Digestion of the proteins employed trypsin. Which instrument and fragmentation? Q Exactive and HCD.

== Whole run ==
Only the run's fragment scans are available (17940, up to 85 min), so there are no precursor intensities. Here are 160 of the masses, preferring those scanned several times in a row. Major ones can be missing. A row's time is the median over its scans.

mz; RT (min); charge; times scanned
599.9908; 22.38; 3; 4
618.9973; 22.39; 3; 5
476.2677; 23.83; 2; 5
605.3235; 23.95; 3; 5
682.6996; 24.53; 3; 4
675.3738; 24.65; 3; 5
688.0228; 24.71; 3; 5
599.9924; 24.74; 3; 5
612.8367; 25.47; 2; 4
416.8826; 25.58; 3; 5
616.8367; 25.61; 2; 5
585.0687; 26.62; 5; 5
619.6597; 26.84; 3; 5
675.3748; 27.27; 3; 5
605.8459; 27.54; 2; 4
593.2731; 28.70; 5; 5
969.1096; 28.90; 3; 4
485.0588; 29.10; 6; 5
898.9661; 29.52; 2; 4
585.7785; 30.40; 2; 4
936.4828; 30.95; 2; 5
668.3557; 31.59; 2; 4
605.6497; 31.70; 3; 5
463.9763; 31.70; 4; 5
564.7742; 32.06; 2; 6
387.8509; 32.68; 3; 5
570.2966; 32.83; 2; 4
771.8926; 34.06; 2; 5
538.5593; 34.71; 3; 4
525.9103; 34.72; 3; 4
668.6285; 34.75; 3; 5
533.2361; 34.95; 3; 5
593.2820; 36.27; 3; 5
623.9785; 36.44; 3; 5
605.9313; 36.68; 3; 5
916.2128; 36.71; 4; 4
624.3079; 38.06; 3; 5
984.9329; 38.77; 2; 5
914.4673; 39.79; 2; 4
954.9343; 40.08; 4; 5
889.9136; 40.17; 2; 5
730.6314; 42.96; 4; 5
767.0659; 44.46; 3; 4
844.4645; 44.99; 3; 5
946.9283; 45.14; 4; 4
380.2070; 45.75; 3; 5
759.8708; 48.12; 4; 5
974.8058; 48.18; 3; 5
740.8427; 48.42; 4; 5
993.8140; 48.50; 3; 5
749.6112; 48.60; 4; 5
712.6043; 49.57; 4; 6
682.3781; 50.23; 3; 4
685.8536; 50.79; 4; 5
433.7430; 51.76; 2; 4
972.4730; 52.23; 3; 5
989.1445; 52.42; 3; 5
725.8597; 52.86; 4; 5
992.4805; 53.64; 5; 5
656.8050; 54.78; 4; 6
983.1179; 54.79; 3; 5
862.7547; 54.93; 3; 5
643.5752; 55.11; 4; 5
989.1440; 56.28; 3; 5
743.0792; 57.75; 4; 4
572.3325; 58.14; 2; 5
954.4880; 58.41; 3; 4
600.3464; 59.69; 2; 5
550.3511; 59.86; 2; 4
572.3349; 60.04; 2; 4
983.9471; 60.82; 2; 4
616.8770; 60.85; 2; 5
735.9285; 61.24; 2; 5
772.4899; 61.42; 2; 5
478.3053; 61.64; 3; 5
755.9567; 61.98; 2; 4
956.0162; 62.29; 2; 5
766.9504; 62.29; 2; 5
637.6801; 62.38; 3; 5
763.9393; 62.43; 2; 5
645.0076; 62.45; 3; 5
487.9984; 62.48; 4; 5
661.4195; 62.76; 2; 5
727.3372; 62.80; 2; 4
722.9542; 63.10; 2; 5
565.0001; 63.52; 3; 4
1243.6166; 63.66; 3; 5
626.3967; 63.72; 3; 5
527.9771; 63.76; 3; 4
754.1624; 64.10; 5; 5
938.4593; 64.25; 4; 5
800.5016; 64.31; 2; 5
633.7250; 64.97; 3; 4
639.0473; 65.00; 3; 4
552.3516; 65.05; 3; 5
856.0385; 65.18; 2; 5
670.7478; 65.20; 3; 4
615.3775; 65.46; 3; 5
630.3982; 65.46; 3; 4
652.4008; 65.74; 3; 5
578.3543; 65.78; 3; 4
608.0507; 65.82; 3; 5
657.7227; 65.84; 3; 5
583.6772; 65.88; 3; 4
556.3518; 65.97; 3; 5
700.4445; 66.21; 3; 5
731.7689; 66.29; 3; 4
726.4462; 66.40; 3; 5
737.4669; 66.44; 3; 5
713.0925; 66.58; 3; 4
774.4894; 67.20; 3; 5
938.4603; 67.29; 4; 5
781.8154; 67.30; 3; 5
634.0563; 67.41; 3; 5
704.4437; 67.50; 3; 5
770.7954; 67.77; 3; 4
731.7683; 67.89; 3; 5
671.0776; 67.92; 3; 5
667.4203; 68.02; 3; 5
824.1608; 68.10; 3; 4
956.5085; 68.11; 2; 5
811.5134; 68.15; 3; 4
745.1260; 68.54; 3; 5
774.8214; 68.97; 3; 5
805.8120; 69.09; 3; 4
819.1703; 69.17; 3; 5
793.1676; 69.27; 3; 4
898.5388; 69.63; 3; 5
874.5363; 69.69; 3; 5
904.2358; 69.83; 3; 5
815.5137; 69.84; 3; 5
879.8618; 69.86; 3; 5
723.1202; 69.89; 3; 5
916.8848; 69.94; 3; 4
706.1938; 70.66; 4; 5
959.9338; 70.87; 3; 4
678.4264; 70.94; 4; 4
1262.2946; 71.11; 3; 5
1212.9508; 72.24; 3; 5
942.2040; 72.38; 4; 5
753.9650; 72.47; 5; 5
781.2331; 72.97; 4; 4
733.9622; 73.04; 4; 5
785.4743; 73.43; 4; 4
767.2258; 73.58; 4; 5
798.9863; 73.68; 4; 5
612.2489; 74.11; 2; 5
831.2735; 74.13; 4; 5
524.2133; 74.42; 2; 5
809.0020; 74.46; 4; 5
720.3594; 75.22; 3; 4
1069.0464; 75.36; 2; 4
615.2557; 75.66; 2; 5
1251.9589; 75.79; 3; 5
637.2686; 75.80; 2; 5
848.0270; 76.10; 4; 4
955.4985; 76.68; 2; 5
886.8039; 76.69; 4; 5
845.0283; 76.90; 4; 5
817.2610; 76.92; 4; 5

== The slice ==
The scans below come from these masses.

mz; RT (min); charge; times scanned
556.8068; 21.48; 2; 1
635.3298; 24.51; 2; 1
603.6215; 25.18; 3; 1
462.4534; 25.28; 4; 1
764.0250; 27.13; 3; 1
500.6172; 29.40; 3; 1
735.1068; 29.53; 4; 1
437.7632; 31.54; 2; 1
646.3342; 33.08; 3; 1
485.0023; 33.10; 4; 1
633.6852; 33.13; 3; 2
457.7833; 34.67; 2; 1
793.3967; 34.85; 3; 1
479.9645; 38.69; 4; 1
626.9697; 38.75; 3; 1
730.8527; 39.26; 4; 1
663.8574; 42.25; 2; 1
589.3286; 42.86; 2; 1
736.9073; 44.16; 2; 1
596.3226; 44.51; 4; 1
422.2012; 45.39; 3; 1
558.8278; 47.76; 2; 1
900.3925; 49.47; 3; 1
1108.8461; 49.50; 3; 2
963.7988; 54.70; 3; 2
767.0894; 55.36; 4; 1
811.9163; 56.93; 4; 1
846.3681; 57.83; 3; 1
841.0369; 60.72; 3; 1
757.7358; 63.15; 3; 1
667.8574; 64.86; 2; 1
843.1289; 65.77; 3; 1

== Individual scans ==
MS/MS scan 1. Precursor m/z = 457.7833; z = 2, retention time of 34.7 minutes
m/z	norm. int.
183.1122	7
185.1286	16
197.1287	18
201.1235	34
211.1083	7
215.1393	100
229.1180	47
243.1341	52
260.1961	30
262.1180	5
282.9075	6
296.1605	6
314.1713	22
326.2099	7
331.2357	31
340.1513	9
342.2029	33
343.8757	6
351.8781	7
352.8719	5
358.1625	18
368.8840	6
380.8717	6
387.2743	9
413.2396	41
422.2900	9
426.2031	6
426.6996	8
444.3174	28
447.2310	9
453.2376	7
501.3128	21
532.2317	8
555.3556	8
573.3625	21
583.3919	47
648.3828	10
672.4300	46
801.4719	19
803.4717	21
Ions assigned:
- 185.1286: int(IA)
- 201.1235: int(EV-CO)
- 211.1083: int(EV-H2O)
- 215.1393: a2
- 229.1180: int(EV)
- 243.1341: b2
- 260.1961: y2
- 296.1605: int(EIA-H2O)
- 314.1713: int(EIA)
- 331.2357: y3
- 340.1513: int(EVE-H2O)
- 342.2029: b3
- 358.1625: int(EVE)
- 413.2396: int(VEIA)
- 444.3174: y4
- 453.2376: b4-H2O
- 555.3556: y5-H2O
- 573.3625: y5
- 672.4300: y6
- 801.4719: y7
Match: LEVEIAIK 0.99

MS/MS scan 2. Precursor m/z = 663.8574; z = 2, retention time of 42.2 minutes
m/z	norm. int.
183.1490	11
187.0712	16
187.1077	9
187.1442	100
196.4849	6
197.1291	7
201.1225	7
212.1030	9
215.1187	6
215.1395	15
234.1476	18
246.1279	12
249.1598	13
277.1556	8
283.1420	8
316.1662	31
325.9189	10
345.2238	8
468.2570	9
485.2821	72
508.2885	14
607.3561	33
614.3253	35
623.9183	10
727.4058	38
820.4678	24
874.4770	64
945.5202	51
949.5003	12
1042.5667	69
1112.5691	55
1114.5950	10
Ions assigned:
- 187.1442: a2
- 197.1291: b2-H2O
- 215.1395: b2
- 345.2238: y3
- 508.2885: y4
- 607.3561: y5
- 820.4678: y7
- 949.5003: y8
- 1112.5691: y9
Match: TIYENVVYGLR 0.99

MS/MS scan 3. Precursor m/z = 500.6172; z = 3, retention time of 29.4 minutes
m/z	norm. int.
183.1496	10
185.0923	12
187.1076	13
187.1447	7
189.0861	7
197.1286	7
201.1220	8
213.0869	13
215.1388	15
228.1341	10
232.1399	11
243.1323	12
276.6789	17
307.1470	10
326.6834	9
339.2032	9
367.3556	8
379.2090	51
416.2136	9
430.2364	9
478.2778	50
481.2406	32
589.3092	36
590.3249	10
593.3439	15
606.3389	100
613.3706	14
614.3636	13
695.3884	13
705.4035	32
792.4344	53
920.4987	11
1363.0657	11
Ions assigned:
- 185.0923: b2
- 187.1076: int(SV)
- 228.1341: int(VQ)
- 232.1399: y2
- 339.2032: int(PLQ)
- 379.2090: y3
- 478.2778: y4
- 589.3092: y5-NH3
- 606.3389: y5
- 705.4035: y6
- 792.4344: y7
- 920.4987: y8
Match: PSKGPLQSVQVFGR 0.99

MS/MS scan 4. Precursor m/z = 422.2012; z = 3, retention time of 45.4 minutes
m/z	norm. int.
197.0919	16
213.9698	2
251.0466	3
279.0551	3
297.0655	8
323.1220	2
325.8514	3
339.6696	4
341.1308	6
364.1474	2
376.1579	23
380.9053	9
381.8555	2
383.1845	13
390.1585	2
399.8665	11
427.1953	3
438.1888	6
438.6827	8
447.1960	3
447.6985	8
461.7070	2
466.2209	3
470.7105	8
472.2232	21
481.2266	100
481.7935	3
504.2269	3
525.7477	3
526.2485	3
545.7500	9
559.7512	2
Ions assigned: none made
Match: no peptide assigned

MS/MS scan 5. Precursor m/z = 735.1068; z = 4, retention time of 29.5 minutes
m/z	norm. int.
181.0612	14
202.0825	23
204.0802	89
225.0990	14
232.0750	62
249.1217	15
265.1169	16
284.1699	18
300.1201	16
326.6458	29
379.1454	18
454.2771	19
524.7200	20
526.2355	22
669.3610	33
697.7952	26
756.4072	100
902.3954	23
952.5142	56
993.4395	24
Ions assigned:
- 204.0802: a2
- 232.0750: b2
- 265.1169: int(TY)
- 284.1699: y2
- 379.1454: b3
- 454.2771: y4
- 669.3610: y6
- 697.7952: b13 2+
- 756.4072: y7
- 952.5142: y9
- 993.4395: b18 2+
Match: C(+57.02)AFEVAAHDQGAHVTYIDPVSSQIGHK 0.90

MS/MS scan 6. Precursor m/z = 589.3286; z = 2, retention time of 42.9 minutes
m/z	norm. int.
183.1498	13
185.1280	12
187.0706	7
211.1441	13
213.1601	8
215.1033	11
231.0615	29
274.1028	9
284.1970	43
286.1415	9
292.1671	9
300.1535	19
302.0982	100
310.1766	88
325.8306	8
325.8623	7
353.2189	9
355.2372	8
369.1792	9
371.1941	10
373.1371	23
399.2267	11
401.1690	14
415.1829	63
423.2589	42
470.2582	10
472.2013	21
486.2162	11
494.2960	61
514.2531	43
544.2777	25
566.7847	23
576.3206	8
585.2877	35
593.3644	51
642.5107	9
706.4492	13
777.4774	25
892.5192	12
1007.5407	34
Ions assigned:
- 185.1280: int(AI)
- 187.0706: int(DA)
- 213.1601: int(IV)
- 215.1033: int(VD)
- 231.0615: int(DD)
- 284.1970: int(AIV)
- 286.1415: b3
- 292.1671: y2-H2O
- 300.1535: int(DAI)
- 302.0982: int(DDA)
- 310.1766: y2
- 399.2267: int(DAIV)
- 401.1690: b4
- 415.1829: int(DDAI)
- 423.2589: y3
- 472.2013: b5
- 494.2960: y4
- 585.2877: b6
- 593.3644: y5
- 706.4492: y6
- 777.4774: y7
- 892.5192: y8
- 1007.5407: y9
Match: AVDDAIVALYK 0.99

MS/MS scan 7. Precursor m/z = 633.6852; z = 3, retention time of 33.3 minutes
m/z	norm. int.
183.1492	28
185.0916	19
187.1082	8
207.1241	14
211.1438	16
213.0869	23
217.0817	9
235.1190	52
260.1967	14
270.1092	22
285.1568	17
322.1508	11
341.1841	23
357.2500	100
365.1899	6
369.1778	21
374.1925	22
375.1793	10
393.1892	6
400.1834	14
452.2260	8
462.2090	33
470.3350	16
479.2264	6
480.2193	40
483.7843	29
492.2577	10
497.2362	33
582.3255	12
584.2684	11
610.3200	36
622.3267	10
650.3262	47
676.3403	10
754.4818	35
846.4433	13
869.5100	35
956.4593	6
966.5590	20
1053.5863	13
Ions assigned:
- 183.1492: int(IP-CO)
- 185.0916: int(SP)
- 187.1082: int(VS)
- 207.1241: int(PH-CO)
- 211.1438: int(IP)
- 213.0869: int(PD)
- 235.1190: int(PH)
- 260.1967: y2
- 270.1092: int(PDG)
- 285.1568: int(GVQ)
- 322.1508: int(PHS)
- 357.2500: y3
- 365.1899: b8-H2O 2+
- 369.1778: int(PDGV)
- 374.1925: b8 2+
- 393.1892: int(PHSA)
- 400.1834: int(DGVQ)
- 470.3350: y4
- 480.2193: int(PHSAS)
- 483.7843: y9 2+
- 492.2577: b5
- 497.2362: int(PDGVQ)
- 610.3200: int(PDGVQI)
- 622.3267: a7
- 650.3262: b7
- 754.4818: y7
- 846.4433: b9
- 869.5100: y8
- 966.5590: y9
- 1053.5863: y10
Match: GIPHSASPVSPDGVQIPLK 0.99

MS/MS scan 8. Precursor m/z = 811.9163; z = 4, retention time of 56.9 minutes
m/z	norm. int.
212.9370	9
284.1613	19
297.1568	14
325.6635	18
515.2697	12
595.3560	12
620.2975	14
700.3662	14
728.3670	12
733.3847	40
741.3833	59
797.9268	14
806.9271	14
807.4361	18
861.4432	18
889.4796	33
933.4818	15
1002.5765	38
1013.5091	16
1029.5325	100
Ions assigned:
- 297.1568: int(PAQ)
- 515.2697: y10 2+
- 595.3560: b5
- 620.2975: y6
- 733.3847: y7
- 741.3833: b13-H2O 2+
- 797.9268: b14-H2O 2+
- 806.9271: b14 2+
- 807.4361: b14 2+ 13C
- 861.4432: y8
- 1002.5765: b8
- 1029.5325: y10
Match: LRLPDFFIHSGDTIYADGPVPAQLTTEGGR via the M+1 peak 0.90

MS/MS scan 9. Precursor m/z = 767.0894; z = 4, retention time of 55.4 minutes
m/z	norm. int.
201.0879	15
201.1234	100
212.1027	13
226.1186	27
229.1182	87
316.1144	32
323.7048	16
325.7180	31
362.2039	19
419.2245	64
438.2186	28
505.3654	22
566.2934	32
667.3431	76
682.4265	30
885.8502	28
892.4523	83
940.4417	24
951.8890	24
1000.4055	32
Ions assigned:
- 201.0879: int(EA)
- 201.1234: a2
- 229.1182: b2
- 316.1144: int(AED)
- 362.2039: y4
- 419.2245: y5
- 566.2934: y6
- 667.3431: y7
Match: VEAEDVGVYYC(+57.02)M(+15.99)QQ(+0.98)REYPYTFGGGTK via the M+1 peak 0.20; else VEAEDVGVYYC(+57.02)M(+15.99)Q(+0.98)QREYPYTFGGGTK via the M+1 peak 0.20; else VEAEDVGVYYC(+57.02)M(+15.99)QQREYPYTFGGGTK via the M+2 peak 0.15
A deamidated peptide is hard to tell from a heavier isotope of the unmodified one.

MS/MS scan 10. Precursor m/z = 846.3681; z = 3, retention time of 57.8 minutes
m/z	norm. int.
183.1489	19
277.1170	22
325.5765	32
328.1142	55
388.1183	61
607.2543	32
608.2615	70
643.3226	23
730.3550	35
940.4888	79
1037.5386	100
Ions assigned:
- 277.1170: int(FE)
- 328.1142: int(PDD)
- 388.1183: b3-H2O
- 643.3226: y5
- 730.3550: y6
- 940.4888: y8
- 1037.5386: y9
Match: EEM(+15.99)SSMPDDVFESPPLSASYFR 0.55; else EEMSSM(+15.99)PDDVFESPPLSASYFR 0.05
Too few site-determining ions to place the modification firmly.

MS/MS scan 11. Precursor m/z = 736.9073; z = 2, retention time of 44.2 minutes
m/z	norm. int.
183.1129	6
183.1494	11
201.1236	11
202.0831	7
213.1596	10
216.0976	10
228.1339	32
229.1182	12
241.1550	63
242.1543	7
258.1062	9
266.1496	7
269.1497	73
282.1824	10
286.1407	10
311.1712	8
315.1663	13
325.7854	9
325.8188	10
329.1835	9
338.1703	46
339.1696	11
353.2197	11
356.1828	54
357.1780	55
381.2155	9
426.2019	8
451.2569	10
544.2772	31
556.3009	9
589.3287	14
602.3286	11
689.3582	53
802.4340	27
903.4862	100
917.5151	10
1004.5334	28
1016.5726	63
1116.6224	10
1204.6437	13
Ions assigned:
- 241.1550: a2
- 269.1497: b2
- 311.1712: int(SQL-H2O)
- 315.1663: int(LSN)
- 329.1835: int(SQL)
- 338.1703: b3-H2O
- 356.1828: b3
- 451.2569: b4-H2O
- 556.3009: b5
- 589.3287: y5
- 917.5151: y8
- 1004.5334: y9
- 1204.6437: y11
Match: (+26.02)-IESLSSQLSNLQK 0.40

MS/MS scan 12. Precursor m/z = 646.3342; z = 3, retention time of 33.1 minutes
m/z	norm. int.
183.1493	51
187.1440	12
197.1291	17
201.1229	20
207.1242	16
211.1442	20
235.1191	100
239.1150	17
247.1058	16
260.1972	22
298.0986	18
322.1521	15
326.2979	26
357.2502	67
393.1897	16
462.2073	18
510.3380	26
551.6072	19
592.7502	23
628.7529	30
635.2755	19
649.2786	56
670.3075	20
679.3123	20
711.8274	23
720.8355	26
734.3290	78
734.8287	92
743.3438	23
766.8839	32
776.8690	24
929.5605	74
Ions assigned: none made
Match: no reliable match

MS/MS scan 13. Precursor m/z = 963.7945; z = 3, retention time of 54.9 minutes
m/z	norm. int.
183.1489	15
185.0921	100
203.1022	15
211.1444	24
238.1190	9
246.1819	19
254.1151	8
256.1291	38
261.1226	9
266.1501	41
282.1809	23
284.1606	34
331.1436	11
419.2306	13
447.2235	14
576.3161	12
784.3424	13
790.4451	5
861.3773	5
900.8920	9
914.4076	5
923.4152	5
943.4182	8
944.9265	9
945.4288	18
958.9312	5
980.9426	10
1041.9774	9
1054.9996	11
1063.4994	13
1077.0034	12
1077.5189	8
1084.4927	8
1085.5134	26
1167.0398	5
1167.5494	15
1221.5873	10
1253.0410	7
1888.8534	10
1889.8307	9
Ions assigned:
- 183.1489: int(PL-CO)
- 185.0921: b2-H2O
- 203.1022: b2
- 211.1444: int(PL)
- 246.1819: y2
- 256.1291: b3-H2O
- 261.1226: int(YP)
- 266.1501: int(PSV-H2O)
- 282.1809: int(PLA)
- 284.1606: int(PSV)
- 331.1436: int(LGC(+57.02))
- 447.2235: int(PSVY)
- 576.3161: y5
- 790.4451: y7
- 944.9265: y18 2+
- 945.4288: y18 2+ 13C
- 1077.0034: y21-NH3 2+
- 1085.5134: y21 2+
- 1167.0398: y22 2+
- 1167.5494: y22 2+ 13C
- 1888.8534: y18
Match: TTAPSVYPLAPVC(+57.02)GDTTGSSVTLGC(+57.02)LVK with a calcium ion in place of two protons (+37.947 Da); the site is not settled 0.40

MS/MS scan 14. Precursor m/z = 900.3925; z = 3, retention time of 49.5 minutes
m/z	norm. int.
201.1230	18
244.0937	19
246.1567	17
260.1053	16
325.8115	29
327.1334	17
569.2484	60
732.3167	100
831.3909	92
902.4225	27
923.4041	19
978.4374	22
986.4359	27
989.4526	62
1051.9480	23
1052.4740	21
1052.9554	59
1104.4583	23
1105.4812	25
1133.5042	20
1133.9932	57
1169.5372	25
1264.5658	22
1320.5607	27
Ions assigned:
- 201.1230: int(LS)
- 244.0937: b3-H2O
- 246.1567: y2
- 260.1053: int(MQ)
- 327.1334: int(YY)
- 569.2484: y4
- 732.3167: y5
- 831.3909: y6
- 902.4225: y7
- 986.4359: y17 2+
- 989.4526: y8
- 1051.9480: y18 2+
- 1104.4583: y9
- 1133.5042: y19 2+
Match: SSSTAYMQLSSLTSEDSAVYYC(+57.02)AR with a sodium ion in place of a proton (+21.982 Da) (unlocalised) 0.40

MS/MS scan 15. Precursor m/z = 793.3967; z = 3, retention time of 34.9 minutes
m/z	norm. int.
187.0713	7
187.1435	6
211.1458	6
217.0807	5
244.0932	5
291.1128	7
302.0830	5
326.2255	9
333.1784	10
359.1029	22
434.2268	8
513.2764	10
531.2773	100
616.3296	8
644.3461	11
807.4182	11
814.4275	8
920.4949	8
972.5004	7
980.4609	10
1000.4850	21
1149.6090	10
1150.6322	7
Ions assigned:
- 187.0713: int(GE)
- 211.1458: int(IP)
- 244.0932: int(NE)
- 333.1784: y3
- 434.2268: y4
- 513.2764: b4
- 531.2773: y5
- 616.3296: y12-H2O 2+
- 807.4182: y7
- 814.4275: b7
- 920.4949: y8
- 1000.4850: b9
Match: IRNEMLGGEEGGNTLYIPTGEK 0.90

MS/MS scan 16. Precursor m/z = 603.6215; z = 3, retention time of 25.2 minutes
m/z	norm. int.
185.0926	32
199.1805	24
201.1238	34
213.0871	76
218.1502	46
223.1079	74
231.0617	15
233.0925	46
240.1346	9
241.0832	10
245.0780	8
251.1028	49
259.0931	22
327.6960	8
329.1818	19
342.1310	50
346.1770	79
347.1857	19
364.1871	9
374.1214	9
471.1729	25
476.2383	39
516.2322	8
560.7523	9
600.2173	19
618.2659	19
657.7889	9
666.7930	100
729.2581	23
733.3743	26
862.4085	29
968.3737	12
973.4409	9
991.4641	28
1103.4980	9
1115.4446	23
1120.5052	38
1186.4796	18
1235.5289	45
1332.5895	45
Ions assigned:
- 185.0926: int(PD-CO)
- 201.1238: y2-NH3
- 213.0871: int(PD)
- 218.1502: y2
- 223.1079: a2
- 233.0925: b2-H2O
- 241.0832: int(EE-H2O)
- 245.0780: int(DE)
- 251.1028: b2
- 259.0931: int(EE)
- 329.1818: y3-H2O
- 342.1310: int(PDE)
- 346.1770: b3-H2O
- 347.1857: y3
- 364.1871: b3
- 374.1214: int(DEE)
- 471.1729: int(PDEE)
- 476.2383: y4
- 516.2322: int(EEEK)
- 560.7523: y9 2+
- 600.2173: int(PDEEE)
- 618.2659: y10 2+
- 657.7889: y11-H2O 2+
- 666.7930: y11 2+
- 729.2581: int(PDEEEE)
- 733.3743: y6
- 862.4085: y7
- 973.4409: y8-H2O
- 991.4641: y8
- 1120.5052: y9
- 1235.5289: y10
- 1332.5895: y11
Match: YSLIPDEEEEKEEAK 0.99

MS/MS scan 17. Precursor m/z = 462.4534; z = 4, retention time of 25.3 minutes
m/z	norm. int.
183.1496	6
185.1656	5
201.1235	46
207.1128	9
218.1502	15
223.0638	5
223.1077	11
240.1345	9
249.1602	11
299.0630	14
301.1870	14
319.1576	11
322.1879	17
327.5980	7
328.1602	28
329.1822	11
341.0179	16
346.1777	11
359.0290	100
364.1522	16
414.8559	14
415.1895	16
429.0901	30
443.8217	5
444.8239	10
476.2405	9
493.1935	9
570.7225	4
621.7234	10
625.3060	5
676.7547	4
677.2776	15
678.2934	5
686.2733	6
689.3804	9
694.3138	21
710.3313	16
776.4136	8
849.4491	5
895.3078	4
Ions assigned: none made
Match: unassigned

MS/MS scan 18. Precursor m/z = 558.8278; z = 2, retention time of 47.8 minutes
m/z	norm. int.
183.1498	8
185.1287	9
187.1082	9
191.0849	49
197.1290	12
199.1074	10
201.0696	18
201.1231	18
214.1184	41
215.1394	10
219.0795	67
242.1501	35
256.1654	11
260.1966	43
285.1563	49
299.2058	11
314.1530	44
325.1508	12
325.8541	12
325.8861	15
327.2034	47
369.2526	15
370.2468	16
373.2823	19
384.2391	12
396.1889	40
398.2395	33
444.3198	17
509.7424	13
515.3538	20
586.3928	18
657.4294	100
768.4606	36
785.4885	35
Ions assigned:
- 185.1287: int(AL)
- 191.0849: a2
- 201.0696: b2-H2O
- 201.1231: int(SL)
- 214.1184: int(AAA)
- 219.0795: b2
- 242.1501: int(LQ)
- 256.1654: int(AAL)
- 260.1966: y2
- 285.1563: int(AAAA)
- 314.1530: b3-H2O
- 327.2034: int(AAAL)
- 369.2526: int(AALL)
- 373.2823: y3
- 444.3198: y4
- 515.3538: y5
- 586.3928: y6
- 657.4294: y7
- 768.4606: y8-NH3
- 785.4885: y8
Match: MSLQAAAALLK 0.99

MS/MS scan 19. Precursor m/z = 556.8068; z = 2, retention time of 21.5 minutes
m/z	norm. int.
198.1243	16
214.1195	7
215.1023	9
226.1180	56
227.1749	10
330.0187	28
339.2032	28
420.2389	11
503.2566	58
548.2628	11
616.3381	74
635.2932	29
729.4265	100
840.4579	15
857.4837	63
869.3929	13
Ions assigned:
- 198.1243: int(PQ-CO)
- 226.1180: int(PQ)
- 227.1749: int(LL)
- 339.2032: int(PQL)
- 420.2389: y7-H2O 2+
- 503.2566: y4
- 616.3381: y5
- 729.4265: y6
- 840.4579: y7-NH3
- 857.4837: y7
Match: ASPQLLEQAR 0.90

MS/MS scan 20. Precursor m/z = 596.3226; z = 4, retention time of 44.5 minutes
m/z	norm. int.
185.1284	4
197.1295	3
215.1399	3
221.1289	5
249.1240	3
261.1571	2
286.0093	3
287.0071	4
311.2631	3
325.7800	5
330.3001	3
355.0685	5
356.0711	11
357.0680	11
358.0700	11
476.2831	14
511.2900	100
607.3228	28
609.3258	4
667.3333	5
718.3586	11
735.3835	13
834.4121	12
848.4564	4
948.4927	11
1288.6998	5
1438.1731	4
Ions assigned:
- 221.1289: a2
- 249.1240: b2
- 476.2831: y4
- 607.3228: y5
- 718.3586: y6-NH3
- 735.3835: y6
- 834.4121: b7
Match: FTISRDNPKNTLFLQMTSLR 0.45; else FTISRDNPKNTLFLQMTSIR 0.45
The I/L forms fit the peaks equally well.

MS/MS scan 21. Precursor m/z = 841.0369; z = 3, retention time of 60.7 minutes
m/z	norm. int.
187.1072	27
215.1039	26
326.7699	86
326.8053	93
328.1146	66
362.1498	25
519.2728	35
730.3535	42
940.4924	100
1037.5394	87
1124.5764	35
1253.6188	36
Ions assigned:
- 187.1072: int(DV-CO)
- 215.1039: int(DV)
- 328.1146: int(PDD)
- 519.2728: y9 2+
- 730.3535: y6
- 940.4924: y8
- 1037.5394: y9
- 1124.5764: y10
- 1253.6188: y11
Match: EEMSSMPDDVFESPPLSASYFR 0.60

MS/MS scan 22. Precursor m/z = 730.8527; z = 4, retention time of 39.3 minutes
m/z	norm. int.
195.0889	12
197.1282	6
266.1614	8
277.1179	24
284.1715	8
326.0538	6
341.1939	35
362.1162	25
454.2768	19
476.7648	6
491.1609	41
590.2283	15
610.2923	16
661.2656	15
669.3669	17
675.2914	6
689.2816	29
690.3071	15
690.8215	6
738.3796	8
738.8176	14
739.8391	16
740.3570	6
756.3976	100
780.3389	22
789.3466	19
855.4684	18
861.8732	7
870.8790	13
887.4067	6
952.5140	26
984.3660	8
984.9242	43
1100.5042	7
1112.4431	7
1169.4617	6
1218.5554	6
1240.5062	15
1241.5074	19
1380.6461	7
Against scan 5, this peptide measures about 17.02 Da lighter. The peaks in common include that scan's y2, y4, y6, y7 and y9. Shifted by that mass, divided by the ion's charge: scan 5's b13 2+ to 689.2816, b18 2+ to 984.9242.
Ions assigned:
- 195.0889: int(GH)
- 197.1282: int(PV)
- 266.1614: y2-H2O
- 277.1179: int(FE)
- 284.1715: y2
- 341.1939: y3
- 362.1162: b3
- 454.2768: y4
- 476.7648: y9 2+
- 491.1609: b4
- 590.2283: b5
- 661.2656: b6
- 669.3669: y6
- 689.2816: b13 2+
- 738.3796: y7-H2O
- 738.8176: b14 2+
- 756.3976: y7
- 789.3466: b15 2+
- 855.4684: y8
- 861.8732: b16-H2O 2+
- 870.8790: b16 2+
- 952.5140: y9
- 984.9242: b18 2+
- 1112.4431: b10
- 1169.4617: b11
- 1240.5062: b12
- 1241.5074: b12 13C
Match: C(+39.99)AFEVAAHDQGAHVTYIDPVSSQIGHK 0.70

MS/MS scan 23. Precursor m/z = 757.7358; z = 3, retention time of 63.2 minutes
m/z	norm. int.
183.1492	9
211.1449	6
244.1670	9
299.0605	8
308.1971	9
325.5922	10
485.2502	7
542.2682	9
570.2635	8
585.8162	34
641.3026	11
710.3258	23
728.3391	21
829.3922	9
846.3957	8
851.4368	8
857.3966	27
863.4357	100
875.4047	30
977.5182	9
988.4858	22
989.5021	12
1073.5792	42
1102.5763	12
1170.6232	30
Ions assigned:
- 183.1492: int(LP-CO)
- 211.1449: int(LP)
- 308.1971: int(LPP)
- 542.2682: a5
- 570.2635: b5
- 585.8162: y10 2+
- 641.3026: b6
- 710.3258: b7-H2O
- 728.3391: b7
- 857.3966: b8-H2O
- 863.4357: y7
- 875.4047: b8
- 988.4858: b9
- 1073.5792: y9
- 1170.6232: y10
Match: DFLGHASFILPPLPNTQFTR 0.90

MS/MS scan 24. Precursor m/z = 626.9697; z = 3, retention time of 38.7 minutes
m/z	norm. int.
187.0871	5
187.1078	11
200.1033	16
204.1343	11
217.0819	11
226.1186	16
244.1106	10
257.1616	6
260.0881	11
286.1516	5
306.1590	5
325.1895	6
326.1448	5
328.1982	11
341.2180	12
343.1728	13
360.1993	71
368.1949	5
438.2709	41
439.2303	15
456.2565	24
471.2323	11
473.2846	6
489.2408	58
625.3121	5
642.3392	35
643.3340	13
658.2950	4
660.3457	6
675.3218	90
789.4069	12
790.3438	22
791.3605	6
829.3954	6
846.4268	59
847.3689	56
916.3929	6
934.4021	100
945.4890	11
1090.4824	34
Ions assigned:
- 187.1078: int(VS)
- 200.1033: int(AQ)
- 257.1616: b3
- 260.0881: int(SGD)
- 286.1516: y2-NH3
- 328.1982: b4
- 343.1728: y3-NH3
- 360.1993: y3
- 439.2303: b5-NH3
- 456.2565: b5
- 471.2323: y4-H2O
- 489.2408: y4
- 625.3121: b6-NH3
- 642.3392: b6
- 658.2950: y5-NH3
- 675.3218: y5
- 789.4069: b7
- 790.3438: y6
- 829.3954: b8-NH3
- 846.4268: b8
- 847.3689: y7
- 916.3929: y8-H2O
- 934.4021: y8
- 945.4890: b9
- 1090.4824: y10
Match: KGAAQWFGVSGDWEGQR 0.99

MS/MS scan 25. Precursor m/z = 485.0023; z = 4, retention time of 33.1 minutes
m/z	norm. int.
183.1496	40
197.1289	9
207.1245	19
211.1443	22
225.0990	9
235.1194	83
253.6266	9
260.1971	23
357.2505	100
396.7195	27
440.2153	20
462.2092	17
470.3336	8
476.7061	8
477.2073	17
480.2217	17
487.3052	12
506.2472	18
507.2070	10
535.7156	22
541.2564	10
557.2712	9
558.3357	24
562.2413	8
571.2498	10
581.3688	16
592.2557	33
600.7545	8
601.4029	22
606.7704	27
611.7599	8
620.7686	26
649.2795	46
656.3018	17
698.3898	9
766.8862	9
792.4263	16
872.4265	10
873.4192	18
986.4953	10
Ions assigned:
- 260.1971: y2
- 357.2505: y3
- 470.3336: y4
- 480.2217: int(PHSAS)
- 581.3688: y5-NH3
- 592.2557: b12 2+
- 611.7599: b13-H2O 2+
- 620.7686: b13 2+
- 766.8862: y15 2+
- 986.4953: y9-H2O
Match: GIPHSASPVSPDGVQIPLK, carrying a calcium ion in place of two protons (+37.947 Da) at an undetermined site 0.40

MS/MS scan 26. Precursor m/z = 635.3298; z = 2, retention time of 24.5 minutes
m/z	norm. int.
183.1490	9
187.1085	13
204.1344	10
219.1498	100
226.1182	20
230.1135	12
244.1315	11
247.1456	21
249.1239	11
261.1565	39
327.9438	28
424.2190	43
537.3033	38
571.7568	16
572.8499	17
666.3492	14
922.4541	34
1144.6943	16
Ions assigned:
- 219.1498: a2
- 244.1315: y2-NH3
- 247.1456: b2
- 249.1239: int(FT)
- 261.1565: y2
- 424.2190: y3
- 537.3033: y4
- 666.3492: y5
- 922.4541: y8
Match: VFTGQAELYNK 0.99

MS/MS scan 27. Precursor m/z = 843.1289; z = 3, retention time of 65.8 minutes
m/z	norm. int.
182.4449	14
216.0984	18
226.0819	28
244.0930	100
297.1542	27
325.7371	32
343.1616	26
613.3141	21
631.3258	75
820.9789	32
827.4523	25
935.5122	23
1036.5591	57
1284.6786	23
Ions assigned:
- 216.0984: a2
- 226.0819: b2-H2O
- 244.0930: b2
- 343.1616: b3
- 613.3141: y5-H2O
- 631.3258: y5
- 820.9789: y14 2+
- 935.5122: y16 2+
- 1036.5591: y18 2+
- 1284.6786: y11-NH3
Match: ENVLTTNDLILPVFVLDGENRR 0.90

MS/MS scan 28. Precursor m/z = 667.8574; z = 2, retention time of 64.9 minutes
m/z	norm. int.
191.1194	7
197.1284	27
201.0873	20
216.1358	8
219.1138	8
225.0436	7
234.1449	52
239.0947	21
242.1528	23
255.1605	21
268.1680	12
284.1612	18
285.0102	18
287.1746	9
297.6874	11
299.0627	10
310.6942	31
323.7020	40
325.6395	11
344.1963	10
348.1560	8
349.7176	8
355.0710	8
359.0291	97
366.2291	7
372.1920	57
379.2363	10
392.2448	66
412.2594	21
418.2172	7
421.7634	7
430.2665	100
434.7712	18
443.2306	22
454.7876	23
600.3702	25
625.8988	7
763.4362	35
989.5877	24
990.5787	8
Ions assigned:
- 197.1284: a2
- 216.1358: y2-H2O
- 234.1449: y2
- 268.1680: int(GLP)
- 284.1612: int(PVS)
- 344.1963: a3
- 348.1560: int(FAE)
- 372.1920: b3
- 412.2594: y4-H2O
- 430.2665: y4
- 443.2306: b4
- 600.3702: y6
- 763.4362: y7
Match: (-17.03)-QLFAEYGLPVSK 0.99

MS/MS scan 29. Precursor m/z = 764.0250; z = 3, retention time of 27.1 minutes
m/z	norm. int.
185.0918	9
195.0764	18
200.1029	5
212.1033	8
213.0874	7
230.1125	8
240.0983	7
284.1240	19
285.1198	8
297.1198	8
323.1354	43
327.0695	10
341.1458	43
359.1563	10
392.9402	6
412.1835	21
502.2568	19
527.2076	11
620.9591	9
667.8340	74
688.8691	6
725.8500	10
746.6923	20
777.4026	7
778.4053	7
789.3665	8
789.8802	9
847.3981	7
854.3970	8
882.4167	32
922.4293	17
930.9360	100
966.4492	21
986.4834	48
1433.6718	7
Ions assigned:
- 200.1029: int(QA)
- 212.1033: int(TQ-H2O)
- 213.0874: b2-H2O
- 230.1125: int(TQ)
- 284.1240: int(PGE)
- 341.1458: b3-H2O
- 359.1563: b3
- 412.1835: b4-H2O
- 502.2568: y8 2+
- 527.2076: int(PGEQD)
- 667.8340: y11 2+
- 777.4026: y6
- 789.3665: y13 2+
- 882.4167: y15 2+
- 922.4293: y16-NH3 2+
- 930.9360: y16 2+
- 966.4492: y17 2+
- 986.4834: y8-NH3
Match: ETQAPGEQDSMLPEGFQNRR 0.90

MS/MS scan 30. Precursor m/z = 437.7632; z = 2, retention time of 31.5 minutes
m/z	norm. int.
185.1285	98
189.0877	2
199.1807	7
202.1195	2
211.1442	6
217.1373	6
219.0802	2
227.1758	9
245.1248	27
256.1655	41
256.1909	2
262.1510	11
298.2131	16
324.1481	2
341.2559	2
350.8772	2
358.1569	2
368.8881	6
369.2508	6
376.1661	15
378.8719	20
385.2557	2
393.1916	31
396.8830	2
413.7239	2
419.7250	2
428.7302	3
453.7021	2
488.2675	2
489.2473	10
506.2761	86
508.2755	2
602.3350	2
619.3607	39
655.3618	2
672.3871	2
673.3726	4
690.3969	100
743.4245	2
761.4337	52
Ions assigned:
- 185.1285: b2
- 245.1248: y4-NH3 2+
- 256.1655: b3
- 341.2559: a4
- 369.2508: b4
- 488.2675: y4-H2O
- 489.2473: y4-NH3
- 506.2761: y4
- 602.3350: y5-NH3
- 619.3607: y5
- 673.3726: y6-NH3
- 690.3969: y6
- 761.4337: y7
Match: IAALM(+15.99)LAR 0.80; else IAALLM(+15.99)AR 0.20
The peaks leave doubt about the order of one residue pair.

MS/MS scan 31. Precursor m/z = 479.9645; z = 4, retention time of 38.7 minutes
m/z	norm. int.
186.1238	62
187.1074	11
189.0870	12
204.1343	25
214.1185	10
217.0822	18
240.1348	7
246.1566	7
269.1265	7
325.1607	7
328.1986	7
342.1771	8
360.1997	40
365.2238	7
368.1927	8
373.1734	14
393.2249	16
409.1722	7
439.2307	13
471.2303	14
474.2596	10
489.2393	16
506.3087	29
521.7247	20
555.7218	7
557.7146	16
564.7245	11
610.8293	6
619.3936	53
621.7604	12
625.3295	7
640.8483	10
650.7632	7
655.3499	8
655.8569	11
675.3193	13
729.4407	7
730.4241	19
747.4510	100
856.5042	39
Ions assigned:
- 186.1238: b2
- 240.1348: b3-NH3
- 328.1986: b4
- 360.1997: y3
- 439.2307: b5-NH3
- 471.2303: y4-H2O
- 489.2393: y4
- 555.7218: y10-H2O 2+
- 564.7245: y10 2+
- 621.7604: b12 2+
- 675.3193: y5
Match: KGAAQWFGVSGDWEGQR with a calcium ion in place of two protons (+37.947 Da) (unlocalised) 0.40

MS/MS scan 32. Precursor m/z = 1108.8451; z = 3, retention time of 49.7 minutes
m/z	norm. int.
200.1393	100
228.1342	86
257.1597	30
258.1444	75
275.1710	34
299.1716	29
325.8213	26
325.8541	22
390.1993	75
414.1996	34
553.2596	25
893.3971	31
Ions assigned:
- 200.1393: a2
- 228.1342: b2
- 257.1597: y2-H2O
- 258.1444: y2-NH3
- 275.1710: y2
- 299.1716: b3
- 390.1993: y3
- 414.1996: b4
- 553.2596: y4
- 893.3971: y8
Match: NLADFMAQYPATNVEVAGHTDSVGPDAYN(+0.98)QK 0.60

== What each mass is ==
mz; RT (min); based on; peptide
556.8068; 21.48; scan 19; ASPQLLEQAR
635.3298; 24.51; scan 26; VFTGQAELYNK
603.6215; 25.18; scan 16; YSLIPDEEEEKEEAK
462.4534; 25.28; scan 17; unassigned
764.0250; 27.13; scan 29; ETQAPGEQDSMLPEGFQNRR
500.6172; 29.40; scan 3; PSKGPLQSVQVFGR
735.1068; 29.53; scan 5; C(+57.02)AFEVAAHDQGAHVTYIDPVSSQIGHK
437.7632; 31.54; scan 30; IAALM(+15.99)LAR (uncertain)
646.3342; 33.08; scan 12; unassigned
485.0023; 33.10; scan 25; GIPHSASPVSPDGVQIPLK with a calcium ion in place of two protons (+37.947 Da); the site is not settled (only a guess)
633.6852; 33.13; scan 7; GIPHSASPVSPDGVQIPLK
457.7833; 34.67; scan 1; LEVEIAIK
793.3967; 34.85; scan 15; IRNEMLGGEEGGNTLYIPTGEK
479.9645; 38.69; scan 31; KGAAQWFGVSGDWEGQR with a calcium ion in place of two protons (+37.947 Da) (unlocalised) (only a guess)
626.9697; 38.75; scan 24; KGAAQWFGVSGDWEGQR
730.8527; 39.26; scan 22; C(+39.99)AFEVAAHDQGAHVTYIDPVSSQIGHK (uncertain)
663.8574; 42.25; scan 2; TIYENVVYGLR
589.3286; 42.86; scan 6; AVDDAIVALYK
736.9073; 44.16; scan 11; (+26.02)-IESLSSQLSNLQK (only a guess)
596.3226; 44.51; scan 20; FTISRDNPKNTLFLQMTSLR (I or L uncertain)
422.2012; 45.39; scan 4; unassigned
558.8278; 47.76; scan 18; MSLQAAAALLK
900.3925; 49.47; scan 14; SSSTAYMQLSSLTSEDSAVYYC(+57.02)AR plus a sodium ion in place of a proton (+21.982 Da), site not determined (only a guess)
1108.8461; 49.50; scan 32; NLADFMAQYPATNVEVAGHTDSVGPDAYN(+0.98)QK (uncertain)
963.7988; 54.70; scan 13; TTAPSVYPLAPVC(+57.02)GDTTGSSVTLGC(+57.02)LVK, carrying a calcium ion in place of two protons (+37.947 Da) at an undetermined site (only a guess)
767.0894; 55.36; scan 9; VEAEDVGVYYC(+57.02)M(+15.99)QQ(+0.98)REYPYTFGGGTK via the M+1 peak (only a guess)
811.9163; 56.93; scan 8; LRLPDFFIHSGDTIYADGPVPAQLTTEGGR via the M+1 peak
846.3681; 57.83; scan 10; EEM(+15.99)SSMPDDVFESPPLSASYFR (uncertain)
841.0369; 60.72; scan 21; EEMSSMPDDVFESPPLSASYFR (uncertain)
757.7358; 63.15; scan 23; DFLGHASFILPPLPNTQFTR
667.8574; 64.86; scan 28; (-17.03)-QLFAEYGLPVSK
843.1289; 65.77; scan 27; ENVLTTNDLILPVFVLDGENRR